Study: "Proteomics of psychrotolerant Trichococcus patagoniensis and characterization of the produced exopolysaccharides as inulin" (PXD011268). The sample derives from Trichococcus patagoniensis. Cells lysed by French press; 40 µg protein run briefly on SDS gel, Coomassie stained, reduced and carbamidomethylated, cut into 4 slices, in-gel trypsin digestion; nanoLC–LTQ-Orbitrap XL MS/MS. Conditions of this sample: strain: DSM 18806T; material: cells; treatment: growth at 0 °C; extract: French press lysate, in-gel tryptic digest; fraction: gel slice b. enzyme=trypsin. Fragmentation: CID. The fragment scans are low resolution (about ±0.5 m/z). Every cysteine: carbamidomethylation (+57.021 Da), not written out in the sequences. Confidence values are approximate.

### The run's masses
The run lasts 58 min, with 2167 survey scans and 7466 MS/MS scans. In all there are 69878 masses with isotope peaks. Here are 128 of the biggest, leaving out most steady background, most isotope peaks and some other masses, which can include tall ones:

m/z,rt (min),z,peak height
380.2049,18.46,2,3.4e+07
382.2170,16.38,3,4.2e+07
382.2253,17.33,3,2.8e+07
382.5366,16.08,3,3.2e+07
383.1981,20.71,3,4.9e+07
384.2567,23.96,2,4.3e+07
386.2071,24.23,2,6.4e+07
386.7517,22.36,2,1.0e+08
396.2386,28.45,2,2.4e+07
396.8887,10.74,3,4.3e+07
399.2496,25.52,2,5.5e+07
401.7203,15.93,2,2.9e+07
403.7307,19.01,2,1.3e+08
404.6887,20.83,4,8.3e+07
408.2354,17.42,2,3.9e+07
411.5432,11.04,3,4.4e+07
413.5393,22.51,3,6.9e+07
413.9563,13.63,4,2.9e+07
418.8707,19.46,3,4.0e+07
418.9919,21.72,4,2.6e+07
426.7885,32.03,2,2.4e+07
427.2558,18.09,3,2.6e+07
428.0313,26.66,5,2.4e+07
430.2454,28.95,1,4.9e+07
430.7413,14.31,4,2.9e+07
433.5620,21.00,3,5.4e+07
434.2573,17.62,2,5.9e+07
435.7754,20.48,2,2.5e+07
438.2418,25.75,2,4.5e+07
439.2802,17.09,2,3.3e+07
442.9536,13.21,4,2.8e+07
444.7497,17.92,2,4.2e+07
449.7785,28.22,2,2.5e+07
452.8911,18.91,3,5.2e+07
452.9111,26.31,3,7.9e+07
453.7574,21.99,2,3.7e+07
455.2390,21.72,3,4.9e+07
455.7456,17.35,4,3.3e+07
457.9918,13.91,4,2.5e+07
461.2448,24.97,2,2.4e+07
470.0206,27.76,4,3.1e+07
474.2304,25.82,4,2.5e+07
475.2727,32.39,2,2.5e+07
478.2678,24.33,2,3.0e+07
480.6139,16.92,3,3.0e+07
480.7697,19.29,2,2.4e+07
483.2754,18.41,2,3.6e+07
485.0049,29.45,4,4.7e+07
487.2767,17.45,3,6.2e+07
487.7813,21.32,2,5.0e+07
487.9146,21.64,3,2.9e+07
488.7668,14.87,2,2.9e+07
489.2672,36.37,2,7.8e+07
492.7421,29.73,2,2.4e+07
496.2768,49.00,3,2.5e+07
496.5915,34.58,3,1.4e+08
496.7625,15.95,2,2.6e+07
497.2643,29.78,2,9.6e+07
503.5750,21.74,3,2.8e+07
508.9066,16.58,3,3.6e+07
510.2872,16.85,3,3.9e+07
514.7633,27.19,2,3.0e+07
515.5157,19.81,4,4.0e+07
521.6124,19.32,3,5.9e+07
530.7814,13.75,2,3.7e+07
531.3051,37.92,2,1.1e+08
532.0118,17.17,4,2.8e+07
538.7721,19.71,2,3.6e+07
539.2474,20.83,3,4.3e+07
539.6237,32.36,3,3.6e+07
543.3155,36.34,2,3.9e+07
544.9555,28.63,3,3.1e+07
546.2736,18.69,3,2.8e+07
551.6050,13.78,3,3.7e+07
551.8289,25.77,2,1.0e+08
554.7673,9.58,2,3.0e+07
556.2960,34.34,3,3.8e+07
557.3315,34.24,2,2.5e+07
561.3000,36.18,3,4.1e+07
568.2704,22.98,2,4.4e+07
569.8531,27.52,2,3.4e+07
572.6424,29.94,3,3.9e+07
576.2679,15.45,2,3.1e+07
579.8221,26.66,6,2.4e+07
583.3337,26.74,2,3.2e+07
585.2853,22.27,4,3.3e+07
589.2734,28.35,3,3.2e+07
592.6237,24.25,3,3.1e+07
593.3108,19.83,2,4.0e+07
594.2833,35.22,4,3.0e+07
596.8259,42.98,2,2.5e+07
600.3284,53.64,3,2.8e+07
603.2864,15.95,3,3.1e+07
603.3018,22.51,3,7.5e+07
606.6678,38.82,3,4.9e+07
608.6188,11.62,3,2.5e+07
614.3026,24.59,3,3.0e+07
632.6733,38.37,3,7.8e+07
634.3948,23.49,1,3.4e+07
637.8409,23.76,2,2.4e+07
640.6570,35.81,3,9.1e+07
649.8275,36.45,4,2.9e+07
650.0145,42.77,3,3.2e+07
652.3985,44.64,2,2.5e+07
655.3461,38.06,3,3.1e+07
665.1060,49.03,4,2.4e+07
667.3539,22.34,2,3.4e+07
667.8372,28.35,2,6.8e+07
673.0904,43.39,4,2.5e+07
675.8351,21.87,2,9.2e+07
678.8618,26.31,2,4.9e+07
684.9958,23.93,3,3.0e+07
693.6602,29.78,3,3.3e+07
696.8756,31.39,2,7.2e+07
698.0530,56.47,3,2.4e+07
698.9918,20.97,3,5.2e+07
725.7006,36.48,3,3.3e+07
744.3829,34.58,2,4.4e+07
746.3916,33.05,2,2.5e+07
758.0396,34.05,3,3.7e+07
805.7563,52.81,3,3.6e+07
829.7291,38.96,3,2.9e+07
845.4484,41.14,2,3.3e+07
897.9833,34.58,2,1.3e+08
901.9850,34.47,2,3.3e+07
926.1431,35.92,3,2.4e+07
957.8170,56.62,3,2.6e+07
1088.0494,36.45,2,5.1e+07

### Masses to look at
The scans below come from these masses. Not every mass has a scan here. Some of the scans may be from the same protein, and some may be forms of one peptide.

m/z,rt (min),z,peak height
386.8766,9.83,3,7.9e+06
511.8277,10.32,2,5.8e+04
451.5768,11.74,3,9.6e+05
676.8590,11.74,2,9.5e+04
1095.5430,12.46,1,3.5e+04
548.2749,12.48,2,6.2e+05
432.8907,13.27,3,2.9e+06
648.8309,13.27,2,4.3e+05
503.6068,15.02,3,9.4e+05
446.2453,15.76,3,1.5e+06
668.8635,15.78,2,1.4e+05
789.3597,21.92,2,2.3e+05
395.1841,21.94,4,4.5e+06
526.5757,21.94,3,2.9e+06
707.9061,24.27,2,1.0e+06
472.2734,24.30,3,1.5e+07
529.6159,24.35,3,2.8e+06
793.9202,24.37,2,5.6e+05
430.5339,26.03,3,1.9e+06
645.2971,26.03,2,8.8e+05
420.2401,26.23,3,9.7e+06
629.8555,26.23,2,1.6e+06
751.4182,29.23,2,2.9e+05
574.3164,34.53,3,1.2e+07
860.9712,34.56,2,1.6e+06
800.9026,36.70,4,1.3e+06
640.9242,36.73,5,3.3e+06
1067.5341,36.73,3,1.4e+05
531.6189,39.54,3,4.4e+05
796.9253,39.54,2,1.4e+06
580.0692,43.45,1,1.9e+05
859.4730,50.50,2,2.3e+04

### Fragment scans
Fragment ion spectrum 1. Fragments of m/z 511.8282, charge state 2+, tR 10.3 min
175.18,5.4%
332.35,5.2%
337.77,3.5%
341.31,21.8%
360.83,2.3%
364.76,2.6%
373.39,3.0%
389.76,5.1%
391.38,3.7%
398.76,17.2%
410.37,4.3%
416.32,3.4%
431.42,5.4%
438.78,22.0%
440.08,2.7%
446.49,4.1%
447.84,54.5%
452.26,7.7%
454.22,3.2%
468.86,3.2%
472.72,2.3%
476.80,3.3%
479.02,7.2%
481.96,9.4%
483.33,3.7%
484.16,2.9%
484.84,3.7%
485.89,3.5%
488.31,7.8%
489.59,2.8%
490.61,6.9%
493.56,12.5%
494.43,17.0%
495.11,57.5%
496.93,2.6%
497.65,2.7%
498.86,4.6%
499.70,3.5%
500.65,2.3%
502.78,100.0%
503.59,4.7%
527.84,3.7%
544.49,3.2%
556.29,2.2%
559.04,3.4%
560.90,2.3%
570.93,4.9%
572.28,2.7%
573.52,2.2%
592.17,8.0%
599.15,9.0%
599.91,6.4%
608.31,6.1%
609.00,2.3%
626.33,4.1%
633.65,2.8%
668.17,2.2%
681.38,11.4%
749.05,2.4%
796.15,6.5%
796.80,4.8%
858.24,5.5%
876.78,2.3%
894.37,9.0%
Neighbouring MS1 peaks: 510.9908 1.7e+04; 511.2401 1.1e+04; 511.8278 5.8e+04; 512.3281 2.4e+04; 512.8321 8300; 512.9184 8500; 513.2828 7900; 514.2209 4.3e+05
Best candidate: LLDHIKRK
Probability correct: 0.98
Lower-ranked matches: none in contention
Peaks accounted for: {"parent-H2O++": 502.78, "b7++": 438.78, "y5++": 341.31, "y6++": 398.76, "y5": 681.38, "b5": 592.17, "b4": 479.02}

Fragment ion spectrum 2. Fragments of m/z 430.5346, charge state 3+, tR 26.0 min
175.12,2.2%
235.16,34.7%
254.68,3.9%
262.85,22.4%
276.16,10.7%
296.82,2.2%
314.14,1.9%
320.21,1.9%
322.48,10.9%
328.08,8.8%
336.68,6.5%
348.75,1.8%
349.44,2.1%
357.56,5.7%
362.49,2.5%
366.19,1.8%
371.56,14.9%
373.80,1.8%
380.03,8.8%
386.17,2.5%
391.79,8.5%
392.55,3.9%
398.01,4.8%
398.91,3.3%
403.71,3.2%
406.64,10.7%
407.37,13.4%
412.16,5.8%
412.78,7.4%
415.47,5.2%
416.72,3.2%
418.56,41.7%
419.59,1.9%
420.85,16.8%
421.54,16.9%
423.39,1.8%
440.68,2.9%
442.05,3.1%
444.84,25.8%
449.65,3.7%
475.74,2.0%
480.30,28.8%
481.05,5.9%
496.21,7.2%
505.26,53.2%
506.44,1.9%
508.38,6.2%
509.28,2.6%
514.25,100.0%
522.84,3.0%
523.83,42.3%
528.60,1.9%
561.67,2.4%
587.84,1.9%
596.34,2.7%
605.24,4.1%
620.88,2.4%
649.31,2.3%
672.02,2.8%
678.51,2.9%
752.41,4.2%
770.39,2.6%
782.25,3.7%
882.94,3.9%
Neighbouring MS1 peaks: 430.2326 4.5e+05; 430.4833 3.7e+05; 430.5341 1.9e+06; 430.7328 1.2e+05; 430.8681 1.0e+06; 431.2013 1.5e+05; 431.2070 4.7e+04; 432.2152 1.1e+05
Best candidate: DFEKFDTMTR
Probability correct: 0.99
Lower-ranked matches: none in contention
Peaks accounted for: {"y8++": 514.25, "y8-H2O++": 505.26, "a2": 235.16, "b2": 262.85, "y3": 407.37, "y2": 276.16, "b6++": 391.79, "b6": 782.25, "y6": 770.39, "b5-H2O": 649.31, "y1": 175.12}

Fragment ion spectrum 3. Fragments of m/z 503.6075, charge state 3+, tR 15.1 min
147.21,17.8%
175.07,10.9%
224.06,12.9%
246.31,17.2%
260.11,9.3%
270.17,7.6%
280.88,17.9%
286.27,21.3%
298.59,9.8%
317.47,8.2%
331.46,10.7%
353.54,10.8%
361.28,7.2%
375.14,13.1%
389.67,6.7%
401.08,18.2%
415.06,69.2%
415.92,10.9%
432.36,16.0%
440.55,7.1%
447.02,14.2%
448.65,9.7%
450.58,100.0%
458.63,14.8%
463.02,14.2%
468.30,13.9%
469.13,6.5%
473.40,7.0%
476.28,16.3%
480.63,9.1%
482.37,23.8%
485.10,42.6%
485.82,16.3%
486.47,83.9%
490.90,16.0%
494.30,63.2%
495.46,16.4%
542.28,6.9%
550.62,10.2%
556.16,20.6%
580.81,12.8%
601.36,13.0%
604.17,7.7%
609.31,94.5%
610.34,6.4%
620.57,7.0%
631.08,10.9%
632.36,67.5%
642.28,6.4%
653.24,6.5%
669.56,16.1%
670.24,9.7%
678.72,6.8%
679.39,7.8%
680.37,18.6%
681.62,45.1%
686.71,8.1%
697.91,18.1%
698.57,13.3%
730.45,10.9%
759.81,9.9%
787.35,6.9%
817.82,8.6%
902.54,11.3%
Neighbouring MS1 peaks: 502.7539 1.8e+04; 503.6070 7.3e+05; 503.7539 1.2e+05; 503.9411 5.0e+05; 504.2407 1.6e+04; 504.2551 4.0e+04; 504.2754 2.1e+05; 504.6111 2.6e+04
Best candidate: IGVKFM(ox)HAPEHVK
Probability correct: 0.99
Lower-ranked matches: none in contention
Peaks accounted for: {"b8++": 450.58, "y5": 609.31, "b7++": 415.06, "b11++": 632.36, "y4-H2O": 494.30, "b12++": 681.62, "y9++": 556.16, "y6": 680.37, "y1": 147.21, "y2": 246.31, "y4-H2O 13C": 495.46, "y12++": 698.57, "y11++": 670.24, "b3": 270.17, "y10++": 620.57, "y5 13C": 610.34}

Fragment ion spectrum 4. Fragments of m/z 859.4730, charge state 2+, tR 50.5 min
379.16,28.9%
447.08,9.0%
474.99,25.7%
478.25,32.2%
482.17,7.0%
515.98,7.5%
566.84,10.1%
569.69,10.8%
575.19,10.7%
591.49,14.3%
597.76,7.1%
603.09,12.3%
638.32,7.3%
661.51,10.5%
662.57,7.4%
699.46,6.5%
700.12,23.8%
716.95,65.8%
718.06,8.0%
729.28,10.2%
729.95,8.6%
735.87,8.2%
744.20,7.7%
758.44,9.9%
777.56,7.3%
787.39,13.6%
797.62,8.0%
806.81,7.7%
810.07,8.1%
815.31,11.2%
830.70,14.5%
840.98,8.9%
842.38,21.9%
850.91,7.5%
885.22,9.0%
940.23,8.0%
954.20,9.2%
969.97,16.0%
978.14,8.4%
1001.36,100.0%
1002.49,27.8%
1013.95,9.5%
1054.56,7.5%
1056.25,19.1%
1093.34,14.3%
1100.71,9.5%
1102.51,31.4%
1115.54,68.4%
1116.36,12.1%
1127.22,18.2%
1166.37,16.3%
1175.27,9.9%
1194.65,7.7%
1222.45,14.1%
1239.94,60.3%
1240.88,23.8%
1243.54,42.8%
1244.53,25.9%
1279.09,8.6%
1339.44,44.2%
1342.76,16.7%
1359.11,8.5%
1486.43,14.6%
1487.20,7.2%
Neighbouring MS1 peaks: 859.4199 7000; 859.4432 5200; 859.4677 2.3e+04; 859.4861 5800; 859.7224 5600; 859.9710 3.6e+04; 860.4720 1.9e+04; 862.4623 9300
Best candidate: LFDVQNPELAIVFGR
Probability correct: 0.99
Lower-ranked matches: none in contention
Peaks accounted for: {"y9": 1001.36, "y10": 1115.54, "b6": 716.95, "b12": 1339.44, "y11": 1243.54, "y4": 478.25, "y3": 379.16, "y9 13C": 1002.49, "y11 13C": 1244.53, "b4": 474.99, "b6-NH3": 700.12, "b9": 1056.25, "b10": 1127.22, "y12": 1342.76, "b13": 1486.43, "b11-H2O": 1222.45, "b5": 603.09, "y10 13C": 1116.36, "a5": 575.19, "y13++": 729.28, "a4": 447.08, "b6 13C": 718.06}

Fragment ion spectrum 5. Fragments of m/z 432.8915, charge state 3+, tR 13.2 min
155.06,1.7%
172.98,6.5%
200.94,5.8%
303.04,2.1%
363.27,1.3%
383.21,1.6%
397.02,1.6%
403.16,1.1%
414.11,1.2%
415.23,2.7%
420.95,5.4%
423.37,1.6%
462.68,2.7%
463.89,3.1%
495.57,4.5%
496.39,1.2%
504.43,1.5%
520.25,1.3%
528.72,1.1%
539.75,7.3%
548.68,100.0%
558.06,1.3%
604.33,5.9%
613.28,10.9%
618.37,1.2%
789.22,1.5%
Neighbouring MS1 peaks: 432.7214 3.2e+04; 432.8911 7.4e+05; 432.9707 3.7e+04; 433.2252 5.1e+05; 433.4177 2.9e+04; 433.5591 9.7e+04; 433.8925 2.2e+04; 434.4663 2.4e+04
Best candidate: AEGIHGDLTQQK
Probability correct: 0.99
Lower-ranked matches: none in contention
Peaks accounted for: {"y10++": 548.68, "y11++": 613.28, "y10-H2O++": 539.75, "a2": 172.98, "y11-H2O++": 604.33, "b2": 200.94, "y8++": 463.89}

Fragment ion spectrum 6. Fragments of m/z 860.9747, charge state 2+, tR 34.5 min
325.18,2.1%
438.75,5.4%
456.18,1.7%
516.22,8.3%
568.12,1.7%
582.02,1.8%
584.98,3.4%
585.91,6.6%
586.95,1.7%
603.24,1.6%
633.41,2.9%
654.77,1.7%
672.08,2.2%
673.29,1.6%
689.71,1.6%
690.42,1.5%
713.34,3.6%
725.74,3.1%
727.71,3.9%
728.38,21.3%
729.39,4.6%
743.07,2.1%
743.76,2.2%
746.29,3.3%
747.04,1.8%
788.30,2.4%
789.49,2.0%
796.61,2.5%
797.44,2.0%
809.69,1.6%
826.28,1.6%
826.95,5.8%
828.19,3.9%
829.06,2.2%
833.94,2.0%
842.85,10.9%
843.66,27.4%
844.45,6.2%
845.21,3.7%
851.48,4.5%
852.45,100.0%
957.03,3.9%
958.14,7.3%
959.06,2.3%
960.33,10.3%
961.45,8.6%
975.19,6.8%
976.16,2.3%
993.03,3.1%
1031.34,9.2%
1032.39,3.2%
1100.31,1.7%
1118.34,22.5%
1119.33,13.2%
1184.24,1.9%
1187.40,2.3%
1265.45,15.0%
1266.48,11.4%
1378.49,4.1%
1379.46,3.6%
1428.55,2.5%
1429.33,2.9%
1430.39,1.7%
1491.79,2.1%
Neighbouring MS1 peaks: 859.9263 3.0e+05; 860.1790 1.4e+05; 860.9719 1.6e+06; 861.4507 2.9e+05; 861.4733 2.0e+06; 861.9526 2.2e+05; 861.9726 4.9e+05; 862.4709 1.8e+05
Best candidate: QTLLFSATMPDQIKK
Probability correct: 0.99
Lower-ranked matches: none in contention
Peaks accounted for: {"y10": 1118.34, "y6": 728.38, "y11": 1265.45, "y10 13C": 1119.33, "y11 13C": 1266.48, "y8": 960.33, "y9": 1031.34, "y4": 516.22, "y6 13C": 729.39, "y12": 1378.49, "y12 13C": 1379.46, "y13++": 746.29, "y9 13C": 1032.39, "b13-H2O": 1428.55, "b11-H2O": 1187.40, "b6-H2O": 672.08, "y13": 1491.79}

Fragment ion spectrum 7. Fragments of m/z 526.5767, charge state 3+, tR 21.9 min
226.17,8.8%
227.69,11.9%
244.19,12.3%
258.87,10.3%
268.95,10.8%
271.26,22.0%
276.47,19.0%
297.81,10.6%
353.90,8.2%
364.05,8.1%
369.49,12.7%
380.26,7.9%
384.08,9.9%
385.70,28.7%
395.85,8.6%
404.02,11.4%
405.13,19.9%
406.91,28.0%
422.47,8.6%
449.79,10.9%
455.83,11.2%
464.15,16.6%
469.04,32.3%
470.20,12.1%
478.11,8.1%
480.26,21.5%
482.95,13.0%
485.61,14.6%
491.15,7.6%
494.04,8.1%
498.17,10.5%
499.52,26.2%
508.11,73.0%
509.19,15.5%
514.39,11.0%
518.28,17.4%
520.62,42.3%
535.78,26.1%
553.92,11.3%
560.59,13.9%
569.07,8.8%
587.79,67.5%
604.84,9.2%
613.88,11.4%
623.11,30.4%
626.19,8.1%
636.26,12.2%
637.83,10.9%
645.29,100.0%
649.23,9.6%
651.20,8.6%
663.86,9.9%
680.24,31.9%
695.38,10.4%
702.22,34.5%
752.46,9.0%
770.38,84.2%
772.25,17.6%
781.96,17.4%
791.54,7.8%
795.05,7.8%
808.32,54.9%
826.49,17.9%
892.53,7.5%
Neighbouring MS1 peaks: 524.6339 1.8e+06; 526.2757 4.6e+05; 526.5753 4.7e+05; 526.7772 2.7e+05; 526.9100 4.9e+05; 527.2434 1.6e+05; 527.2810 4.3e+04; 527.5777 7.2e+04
Compared with scan 2, this peptide measures about 288.13 Da heavier. The peaks in common include scan 2's y6 and y8++. Moved by the same mass, divided by the ion's charge: that scan's b6++ to 535.78 (b8++ here).
Best candidate: CKDFEKFDTMTR
Probability correct: 0.99
Lower-ranked matches: none in contention
Peaks accounted for: {"y10++": 645.29, "y6": 770.38, "y4": 508.11, "y9++": 587.79, "b6": 808.32, "parent-H2O+++": 520.62, "b11++": 702.22, "b5": 680.24, "y5": 623.11, "y6++": 385.70, "b8++": 535.78, "y4 13C": 509.19, "b3": 404.02, "y8++": 514.39, "y7++": 449.79, "b7++": 478.11, "y4-NH3": 491.15}

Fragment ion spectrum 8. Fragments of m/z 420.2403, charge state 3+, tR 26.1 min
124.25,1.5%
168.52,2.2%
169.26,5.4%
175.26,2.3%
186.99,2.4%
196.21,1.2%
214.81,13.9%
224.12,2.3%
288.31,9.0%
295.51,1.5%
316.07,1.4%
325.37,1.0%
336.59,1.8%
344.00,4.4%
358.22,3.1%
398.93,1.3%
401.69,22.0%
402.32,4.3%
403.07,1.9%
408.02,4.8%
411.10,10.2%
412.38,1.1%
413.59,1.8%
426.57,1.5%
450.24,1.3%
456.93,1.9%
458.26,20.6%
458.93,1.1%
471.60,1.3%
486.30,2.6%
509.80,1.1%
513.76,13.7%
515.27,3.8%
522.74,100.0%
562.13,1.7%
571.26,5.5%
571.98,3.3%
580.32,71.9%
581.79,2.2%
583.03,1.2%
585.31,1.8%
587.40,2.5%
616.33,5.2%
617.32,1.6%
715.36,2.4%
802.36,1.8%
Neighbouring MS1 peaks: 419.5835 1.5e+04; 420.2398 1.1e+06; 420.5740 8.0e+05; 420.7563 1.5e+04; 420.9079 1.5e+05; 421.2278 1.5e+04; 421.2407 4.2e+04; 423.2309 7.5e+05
Best candidate: VDELSKGLELR
Probability correct: 0.99
Lower-ranked matches: none in contention
Peaks accounted for: {"y9++": 522.74, "y10++": 580.32, "y7++": 401.69, "y8++": 458.26, "b2": 214.81, "y9-H2O++": 513.76, "y2": 288.31, "y10-H2O++": 571.26, "b3": 344.00, "y6++": 358.22, "b9++": 486.30, "y5": 587.40, "a2": 186.99, "y6": 715.36, "y1": 175.26}

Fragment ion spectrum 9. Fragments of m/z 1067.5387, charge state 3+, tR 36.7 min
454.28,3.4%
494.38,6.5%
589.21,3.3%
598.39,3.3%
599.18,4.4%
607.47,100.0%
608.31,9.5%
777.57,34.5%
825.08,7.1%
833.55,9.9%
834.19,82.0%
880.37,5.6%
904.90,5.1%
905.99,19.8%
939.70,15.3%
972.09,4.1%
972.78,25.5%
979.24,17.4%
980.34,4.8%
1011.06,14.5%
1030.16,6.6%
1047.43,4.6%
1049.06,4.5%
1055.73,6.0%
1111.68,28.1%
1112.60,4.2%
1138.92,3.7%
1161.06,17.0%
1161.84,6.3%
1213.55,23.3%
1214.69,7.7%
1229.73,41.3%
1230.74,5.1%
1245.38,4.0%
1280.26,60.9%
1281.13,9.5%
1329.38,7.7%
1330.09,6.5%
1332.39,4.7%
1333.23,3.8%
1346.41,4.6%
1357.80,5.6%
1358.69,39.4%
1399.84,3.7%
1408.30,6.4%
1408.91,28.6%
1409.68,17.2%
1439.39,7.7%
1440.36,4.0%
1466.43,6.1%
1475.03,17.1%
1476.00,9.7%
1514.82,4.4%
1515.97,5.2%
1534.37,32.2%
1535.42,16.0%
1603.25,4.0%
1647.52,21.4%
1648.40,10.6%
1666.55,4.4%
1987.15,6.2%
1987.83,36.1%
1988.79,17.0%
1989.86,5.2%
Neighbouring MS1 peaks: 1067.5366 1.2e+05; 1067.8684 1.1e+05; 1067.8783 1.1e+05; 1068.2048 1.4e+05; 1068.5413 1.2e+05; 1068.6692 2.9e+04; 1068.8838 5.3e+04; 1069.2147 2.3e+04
Best candidate: GLDVTGVTHVYNYDIPQDPESYVHRIGR
Probability correct: 0.99
Lower-ranked matches: none in contention
Peaks accounted for: {"y10++": 607.47, "y14++": 834.19, "y21++": 1280.26, "y20++": 1229.73, "b18": 1987.83, "y13++": 777.57, "b14": 1534.37, "y24++": 1408.91, "y18++": 1111.68, "y16++": 972.78, "y10": 1213.55, "b15": 1647.52, "y23+++": 905.99, "b10": 979.24, "y19++": 1161.06, "b18 13C": 1988.79, "b14 13C": 1535.42, "y24+++": 939.70, "y26+++": 1011.06, "b15 13C": 1648.40, "y10 13C": 1214.69, "y12-NH3": 1439.39, "y22++": 1329.38, "y17++": 1030.16, "y23++": 1357.80, "b9": 880.37, "b10 13C": 980.34, "y14": 1666.55, "y12-NH3 13C": 1440.36}

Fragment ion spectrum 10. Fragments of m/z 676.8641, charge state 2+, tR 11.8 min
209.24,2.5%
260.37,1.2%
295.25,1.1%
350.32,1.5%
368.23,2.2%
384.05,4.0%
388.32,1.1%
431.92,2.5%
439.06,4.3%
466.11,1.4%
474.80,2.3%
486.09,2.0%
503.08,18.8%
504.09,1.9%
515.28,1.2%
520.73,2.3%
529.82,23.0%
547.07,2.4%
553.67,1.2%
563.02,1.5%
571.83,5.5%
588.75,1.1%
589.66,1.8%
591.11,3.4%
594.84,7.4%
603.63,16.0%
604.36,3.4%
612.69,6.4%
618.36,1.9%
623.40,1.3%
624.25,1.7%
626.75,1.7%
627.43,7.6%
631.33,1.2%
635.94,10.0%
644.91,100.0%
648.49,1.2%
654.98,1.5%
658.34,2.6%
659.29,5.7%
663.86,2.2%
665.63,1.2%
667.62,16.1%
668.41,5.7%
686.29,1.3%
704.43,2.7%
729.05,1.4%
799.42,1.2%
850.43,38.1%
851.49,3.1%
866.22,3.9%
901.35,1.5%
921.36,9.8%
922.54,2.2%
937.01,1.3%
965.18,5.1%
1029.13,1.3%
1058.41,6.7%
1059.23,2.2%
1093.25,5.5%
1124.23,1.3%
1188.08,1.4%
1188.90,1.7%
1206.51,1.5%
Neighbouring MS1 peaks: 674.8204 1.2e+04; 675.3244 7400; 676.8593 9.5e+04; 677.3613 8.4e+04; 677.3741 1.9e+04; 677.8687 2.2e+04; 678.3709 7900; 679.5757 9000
Best candidate: FM(ox)HAPEHVKIK
Probability correct: 0.99
Lower-ranked matches: none in contention
Peaks accounted for: {"y7": 850.43, "y9++": 529.82, "b4": 503.08, "parent-H2O++": 667.62, "b10++ or y10++": 603.63, "y8": 921.36, "y9": 1058.41, "b9": 1093.25, "b8": 965.18, "b7": 866.22, "y7 13C": 851.49, "b3": 431.92, "b9++": 547.07, "y9-H2O++": 520.73, "y8 13C": 922.54, "y9 13C": 1059.23, "b4 13C": 504.09}

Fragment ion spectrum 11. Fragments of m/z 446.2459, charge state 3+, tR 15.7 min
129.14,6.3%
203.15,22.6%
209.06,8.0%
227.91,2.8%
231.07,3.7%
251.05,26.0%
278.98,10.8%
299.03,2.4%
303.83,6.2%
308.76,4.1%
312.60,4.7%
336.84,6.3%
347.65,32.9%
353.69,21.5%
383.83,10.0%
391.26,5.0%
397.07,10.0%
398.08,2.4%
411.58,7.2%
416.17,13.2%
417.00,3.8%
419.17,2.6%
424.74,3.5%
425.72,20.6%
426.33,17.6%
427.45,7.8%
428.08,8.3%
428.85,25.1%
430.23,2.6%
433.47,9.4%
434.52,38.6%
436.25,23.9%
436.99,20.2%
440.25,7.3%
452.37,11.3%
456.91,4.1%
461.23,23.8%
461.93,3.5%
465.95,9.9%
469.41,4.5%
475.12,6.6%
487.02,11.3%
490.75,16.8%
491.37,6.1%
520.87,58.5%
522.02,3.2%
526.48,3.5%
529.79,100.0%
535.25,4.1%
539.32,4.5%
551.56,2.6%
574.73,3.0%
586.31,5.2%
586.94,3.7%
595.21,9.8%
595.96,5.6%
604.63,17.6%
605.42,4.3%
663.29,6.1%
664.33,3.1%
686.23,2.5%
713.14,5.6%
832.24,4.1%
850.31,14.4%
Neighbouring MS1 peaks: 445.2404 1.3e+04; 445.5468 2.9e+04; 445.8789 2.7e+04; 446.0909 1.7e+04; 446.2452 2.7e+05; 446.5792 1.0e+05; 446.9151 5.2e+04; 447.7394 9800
Relative to scan 10, this peptide measures about 16.00 Da lighter. The peaks in common include that scan's y9++. Shifted by that mass, divided by the ion's charge: scan 10's b3 to 416.17, b9++ to 539.32.
Best candidate: FMHAPEHVKIK
Probability correct: 0.99
Lower-ranked matches: none in contention
Peaks accounted for: {"y9++": 529.79, "y9-H2O++": 520.87, "a2": 251.05, "y8++": 461.23, "y9+++": 353.69, "b7++ or y7++": 425.72, "y7 or b7": 850.31, "b3": 416.17, "y8-H2O++": 452.37, "b4 or y4": 487.02, "b2": 278.98, "y10++": 595.21, "b8++": 475.12, "b6": 713.14, "y5++": 312.60, "b9++": 539.32, "b3 13C": 417.00}

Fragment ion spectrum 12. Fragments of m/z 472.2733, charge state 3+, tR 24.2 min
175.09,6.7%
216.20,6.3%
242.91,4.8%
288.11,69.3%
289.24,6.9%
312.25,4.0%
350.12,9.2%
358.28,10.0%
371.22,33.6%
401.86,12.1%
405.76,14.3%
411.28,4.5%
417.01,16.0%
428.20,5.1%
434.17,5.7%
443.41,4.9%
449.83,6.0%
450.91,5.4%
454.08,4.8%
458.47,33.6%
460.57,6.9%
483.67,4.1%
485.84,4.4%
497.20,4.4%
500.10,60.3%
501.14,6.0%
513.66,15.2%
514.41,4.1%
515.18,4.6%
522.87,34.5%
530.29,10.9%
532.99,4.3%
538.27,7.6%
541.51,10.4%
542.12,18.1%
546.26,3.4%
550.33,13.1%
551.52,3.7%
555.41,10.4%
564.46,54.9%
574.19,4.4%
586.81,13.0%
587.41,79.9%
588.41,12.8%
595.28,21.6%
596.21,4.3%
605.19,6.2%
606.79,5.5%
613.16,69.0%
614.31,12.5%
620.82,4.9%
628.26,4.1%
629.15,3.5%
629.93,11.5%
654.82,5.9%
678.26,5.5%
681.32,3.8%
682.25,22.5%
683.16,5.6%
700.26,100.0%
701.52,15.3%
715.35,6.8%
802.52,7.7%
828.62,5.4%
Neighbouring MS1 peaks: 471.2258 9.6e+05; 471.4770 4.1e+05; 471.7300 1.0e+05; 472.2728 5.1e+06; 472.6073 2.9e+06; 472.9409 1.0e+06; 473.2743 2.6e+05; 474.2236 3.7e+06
Relative to scan 8, this peptide measures about 156.10 Da heavier. Shared peaks include that scan's y1, y2, y5, y6, y6++, y7++, y8++ and y9++. Shifted by that mass, divided by the ion's charge: that scan's b2 to 371.22 (b3 here), b9++ to 564.46 (b10++ here).
Best candidate: RVDELSKGLELR
Probability correct: 0.99
Lower-ranked matches: none in contention
Peaks accounted for: {"b6": 700.26, "y5": 587.41, "y2": 288.11, "b5": 613.16, "b4 or b9++": 500.10, "b10++": 564.46, "y9++": 522.87, "y8++": 458.47, "b3": 371.22, "b6-H2O": 682.25, "b5-H2O": 595.28, "y3": 417.01, "b7-H2O++": 405.76, "y5 13C": 588.41, "b5 13C": 614.31, "y7++": 401.86, "y11++": 629.93, "y4": 530.29, "b10-H2O++": 555.41, "y6++": 358.28, "y7": 802.52, "y6": 715.35, "y1": 175.09, "b6-H2O 13C": 683.16, "b8++": 443.41}

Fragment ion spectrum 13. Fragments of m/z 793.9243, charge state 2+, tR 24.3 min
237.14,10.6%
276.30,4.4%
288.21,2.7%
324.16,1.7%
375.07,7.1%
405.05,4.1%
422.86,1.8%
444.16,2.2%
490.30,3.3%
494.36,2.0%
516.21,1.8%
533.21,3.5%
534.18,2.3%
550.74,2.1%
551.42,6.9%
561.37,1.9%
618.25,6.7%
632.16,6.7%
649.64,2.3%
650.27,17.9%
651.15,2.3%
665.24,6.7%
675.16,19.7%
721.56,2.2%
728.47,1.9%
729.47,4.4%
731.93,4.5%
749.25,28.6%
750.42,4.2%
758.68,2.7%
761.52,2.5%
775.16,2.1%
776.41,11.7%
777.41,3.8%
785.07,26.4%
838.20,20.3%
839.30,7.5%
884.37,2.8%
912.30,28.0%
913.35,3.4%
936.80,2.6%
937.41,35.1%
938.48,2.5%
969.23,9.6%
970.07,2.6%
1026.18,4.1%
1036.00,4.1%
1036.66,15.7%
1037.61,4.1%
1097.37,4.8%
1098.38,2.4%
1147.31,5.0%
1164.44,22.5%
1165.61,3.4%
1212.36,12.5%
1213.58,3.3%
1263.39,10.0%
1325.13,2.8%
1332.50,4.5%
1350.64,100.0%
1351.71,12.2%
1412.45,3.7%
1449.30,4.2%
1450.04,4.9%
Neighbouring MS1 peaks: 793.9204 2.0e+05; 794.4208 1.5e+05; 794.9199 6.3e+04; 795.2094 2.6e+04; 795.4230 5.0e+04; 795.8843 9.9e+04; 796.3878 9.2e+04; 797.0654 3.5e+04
Best candidate: HVSVQVVYGGADISR
Probability correct: 0.99
Lower-ranked matches: none in contention
Peaks accounted for: {"y13": 1350.64, "y9": 937.41, "b7": 749.25, "b8": 912.30, "parent-H2O++": 785.07, "y11": 1164.44, "y8": 838.20, "y7": 675.16, "b6": 650.27, "y10": 1036.66, "b12": 1212.36, "y13 13C": 1351.71, "b2": 237.14, "y12": 1263.39, "b9": 969.23, "y8 13C": 839.30, "y3": 375.07, "y6": 618.25, "b11": 1097.37, "y13-H2O": 1332.50, "b7 13C": 750.42, "b4-H2O": 405.05, "b10": 1026.18, "y10 13C": 1037.61, "b14": 1412.45, "b5-H2O": 533.21, "b8 13C": 913.35, "y11 13C": 1165.61, "y4": 490.30, "a8": 884.37, "b9 13C": 970.07, "y9 13C": 938.48, "b11 13C": 1098.38, "b6 13C": 651.15, "b3": 324.16}

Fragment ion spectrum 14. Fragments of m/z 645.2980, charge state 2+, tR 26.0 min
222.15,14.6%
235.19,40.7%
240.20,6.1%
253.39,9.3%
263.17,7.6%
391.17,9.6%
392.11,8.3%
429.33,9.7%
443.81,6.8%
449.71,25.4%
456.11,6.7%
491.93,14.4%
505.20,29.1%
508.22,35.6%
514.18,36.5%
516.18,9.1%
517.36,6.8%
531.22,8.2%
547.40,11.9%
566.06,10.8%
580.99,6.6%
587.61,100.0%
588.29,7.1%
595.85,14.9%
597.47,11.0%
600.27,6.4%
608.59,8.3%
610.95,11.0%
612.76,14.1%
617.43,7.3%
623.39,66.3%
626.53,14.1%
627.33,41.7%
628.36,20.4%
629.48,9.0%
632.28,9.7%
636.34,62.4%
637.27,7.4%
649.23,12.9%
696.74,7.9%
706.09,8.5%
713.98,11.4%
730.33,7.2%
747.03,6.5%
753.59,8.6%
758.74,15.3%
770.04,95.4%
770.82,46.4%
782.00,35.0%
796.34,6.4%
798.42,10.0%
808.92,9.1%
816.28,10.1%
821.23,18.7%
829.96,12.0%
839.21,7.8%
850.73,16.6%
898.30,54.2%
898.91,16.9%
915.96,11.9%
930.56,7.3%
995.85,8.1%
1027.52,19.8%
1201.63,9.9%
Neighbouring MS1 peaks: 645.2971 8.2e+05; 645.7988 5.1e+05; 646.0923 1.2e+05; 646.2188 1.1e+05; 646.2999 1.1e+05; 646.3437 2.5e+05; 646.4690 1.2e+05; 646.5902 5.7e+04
The same neutral mass as scan 2, at another charge and at about the same time. The peaks in common include that scan's b2, y6 and y8++.
Best candidate: DFEKFDTMTR
Probability correct: 0.99
Lower-ranked matches: none in contention
Peaks accounted for: {"y9++": 587.61, "y6": 770.04, "y5": 623.39, "parent-H2O++": 636.34, "y7": 898.30, "a2": 235.19, "y8++": 514.18, "y4": 508.22, "y7++": 449.71, "y8": 1027.52, "b5-H2O": 649.23, "b2": 263.17}

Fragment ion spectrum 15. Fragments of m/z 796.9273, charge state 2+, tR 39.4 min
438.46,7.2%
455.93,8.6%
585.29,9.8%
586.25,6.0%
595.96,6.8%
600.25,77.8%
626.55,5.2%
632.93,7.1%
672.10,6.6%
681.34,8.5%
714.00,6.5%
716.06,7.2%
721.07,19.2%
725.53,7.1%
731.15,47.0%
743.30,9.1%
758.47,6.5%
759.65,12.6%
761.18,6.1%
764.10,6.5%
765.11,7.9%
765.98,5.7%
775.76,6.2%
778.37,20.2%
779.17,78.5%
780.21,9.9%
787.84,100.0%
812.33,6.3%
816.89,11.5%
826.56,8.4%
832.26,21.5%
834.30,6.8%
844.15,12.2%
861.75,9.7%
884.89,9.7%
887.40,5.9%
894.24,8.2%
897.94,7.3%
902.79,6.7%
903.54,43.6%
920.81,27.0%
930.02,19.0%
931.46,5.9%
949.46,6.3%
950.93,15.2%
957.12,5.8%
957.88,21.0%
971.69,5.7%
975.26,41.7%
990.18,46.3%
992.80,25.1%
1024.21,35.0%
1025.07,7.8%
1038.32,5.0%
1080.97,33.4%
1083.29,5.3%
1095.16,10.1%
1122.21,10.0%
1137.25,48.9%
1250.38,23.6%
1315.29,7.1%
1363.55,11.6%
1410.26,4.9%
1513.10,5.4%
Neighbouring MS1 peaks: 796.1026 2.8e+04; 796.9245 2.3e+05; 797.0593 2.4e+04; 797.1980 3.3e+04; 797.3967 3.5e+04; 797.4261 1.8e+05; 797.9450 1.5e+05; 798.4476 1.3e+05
Against scan 6, this peptide measures about 128.09 Da lighter. Shifted by that mass: that scan's y6 to 600.25 (y5 here), y8 to 832.26 (y7 here), y9 to 903.54 (y8 here), y10 to 990.18 (y9 here), y11 to 1137.25 (y10 here).
Best candidate: QTLLFSATMPDQIK
Probability correct: 0.99
Lower-ranked matches: none in contention
Peaks accounted for: {"parent-H2O++": 787.84, "y5": 600.25, "y10": 1137.25, "y6": 731.15, "y9": 990.18, "y8": 903.54, "b9-H2O": 975.26, "y11": 1250.38, "y7": 832.26, "b8-H2O": 844.15, "y12": 1363.55, "b5-H2O": 585.29, "b7-H2O": 743.30, "b4": 455.93, "a8": 834.30, "b6-H2O": 672.10, "b7": 761.18}

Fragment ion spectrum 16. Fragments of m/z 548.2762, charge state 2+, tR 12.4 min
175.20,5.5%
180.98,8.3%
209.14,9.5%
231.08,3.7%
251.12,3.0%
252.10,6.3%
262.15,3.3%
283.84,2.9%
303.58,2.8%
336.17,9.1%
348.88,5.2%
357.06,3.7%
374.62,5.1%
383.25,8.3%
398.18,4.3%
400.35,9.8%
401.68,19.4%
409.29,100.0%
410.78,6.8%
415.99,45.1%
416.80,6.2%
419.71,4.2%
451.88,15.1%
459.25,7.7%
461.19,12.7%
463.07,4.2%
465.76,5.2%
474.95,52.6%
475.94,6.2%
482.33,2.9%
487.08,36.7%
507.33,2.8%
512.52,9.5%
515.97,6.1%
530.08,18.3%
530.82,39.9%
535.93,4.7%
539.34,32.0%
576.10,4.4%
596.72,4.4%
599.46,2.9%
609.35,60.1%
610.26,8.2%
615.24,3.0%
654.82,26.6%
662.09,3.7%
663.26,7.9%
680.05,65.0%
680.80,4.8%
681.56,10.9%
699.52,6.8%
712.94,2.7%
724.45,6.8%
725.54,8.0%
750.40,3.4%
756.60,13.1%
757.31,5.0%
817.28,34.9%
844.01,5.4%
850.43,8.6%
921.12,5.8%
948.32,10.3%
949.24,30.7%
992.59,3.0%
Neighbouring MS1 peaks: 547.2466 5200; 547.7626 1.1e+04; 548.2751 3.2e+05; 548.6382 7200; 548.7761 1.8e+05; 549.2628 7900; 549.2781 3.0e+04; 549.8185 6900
Best candidate: FMHAPEHVK
Probability correct: 0.99
Lower-ranked matches: none in contention
Peaks accounted for: {"y7++": 409.29, "y6": 680.05, "y5": 609.35, "y8++ or b8++": 474.95, "b3": 415.99, "b4": 487.08, "y7": 817.28, "parent-H2O++": 539.34, "b8": 949.24, "y8": 948.32, "y7-H2O++": 400.35, "b7": 850.43, "y3": 383.25, "y5 13C": 610.26, "y6-NH3": 663.26, "b3 13C": 416.80, "b3-H2O": 398.18, "a2": 251.12}

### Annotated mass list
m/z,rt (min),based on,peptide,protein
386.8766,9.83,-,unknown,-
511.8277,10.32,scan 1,LLDHIKRK,cshA
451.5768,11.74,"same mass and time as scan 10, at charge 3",FM(ox)HAPEHVKIK,cshA
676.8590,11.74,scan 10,FM(ox)HAPEHVKIK,cshA
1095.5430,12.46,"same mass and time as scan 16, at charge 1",FMHAPEHVK,cshA
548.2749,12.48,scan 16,FMHAPEHVK,cshA
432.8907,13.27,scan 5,AEGIHGDLTQQK,cshA
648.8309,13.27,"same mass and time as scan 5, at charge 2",AEGIHGDLTQQK,cshA
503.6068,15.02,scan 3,IGVKFM(ox)HAPEHVK,cshA
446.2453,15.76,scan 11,FMHAPEHVKIK,cshA
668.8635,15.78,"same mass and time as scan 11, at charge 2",FMHAPEHVKIK,cshA
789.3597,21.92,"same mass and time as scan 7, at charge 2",CKDFEKFDTMTR,cshA
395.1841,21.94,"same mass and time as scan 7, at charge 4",CKDFEKFDTMTR,cshA
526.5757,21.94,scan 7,CKDFEKFDTMTR,cshA
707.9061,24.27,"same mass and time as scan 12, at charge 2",RVDELSKGLELR,cshA
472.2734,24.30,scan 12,RVDELSKGLELR,cshA
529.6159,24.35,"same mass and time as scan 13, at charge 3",HVSVQVVYGGADISR,cshA
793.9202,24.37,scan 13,HVSVQVVYGGADISR,cshA
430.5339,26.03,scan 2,DFEKFDTMTR,cshA
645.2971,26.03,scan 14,DFEKFDTMTR,cshA
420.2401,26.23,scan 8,VDELSKGLELR,cshA
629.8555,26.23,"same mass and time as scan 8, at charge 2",VDELSKGLELR,cshA
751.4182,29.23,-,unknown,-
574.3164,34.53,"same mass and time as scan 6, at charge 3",QTLLFSATMPDQIKK,cshA
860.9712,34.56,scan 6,QTLLFSATMPDQIKK,cshA
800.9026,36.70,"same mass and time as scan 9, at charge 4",GLDVTGVTHVYNYDIPQDPESYVHRIGR,cshA
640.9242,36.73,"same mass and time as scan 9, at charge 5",GLDVTGVTHVYNYDIPQDPESYVHRIGR,cshA
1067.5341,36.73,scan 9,GLDVTGVTHVYNYDIPQDPESYVHRIGR,cshA
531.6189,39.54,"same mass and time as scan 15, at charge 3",QTLLFSATMPDQIK,cshA
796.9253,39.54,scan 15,QTLLFSATMPDQIK,cshA
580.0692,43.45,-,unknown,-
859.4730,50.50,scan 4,LFDVQNPELAIVFGR,cshA

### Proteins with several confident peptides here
- Scans 1, 2, 3, 4, 5, 6, 7, 8, 9, 10, 11, 12, 13, 14, 15 and 16: 14 peptides of DEAD-box ATP-dependent RNA helicase CshA (cshA, A0A2T5IF61). These scans cover residues 97-111, 130-137, 176-205, 221-247, 251-262, 266-277 and 302-329 of its 524 residues.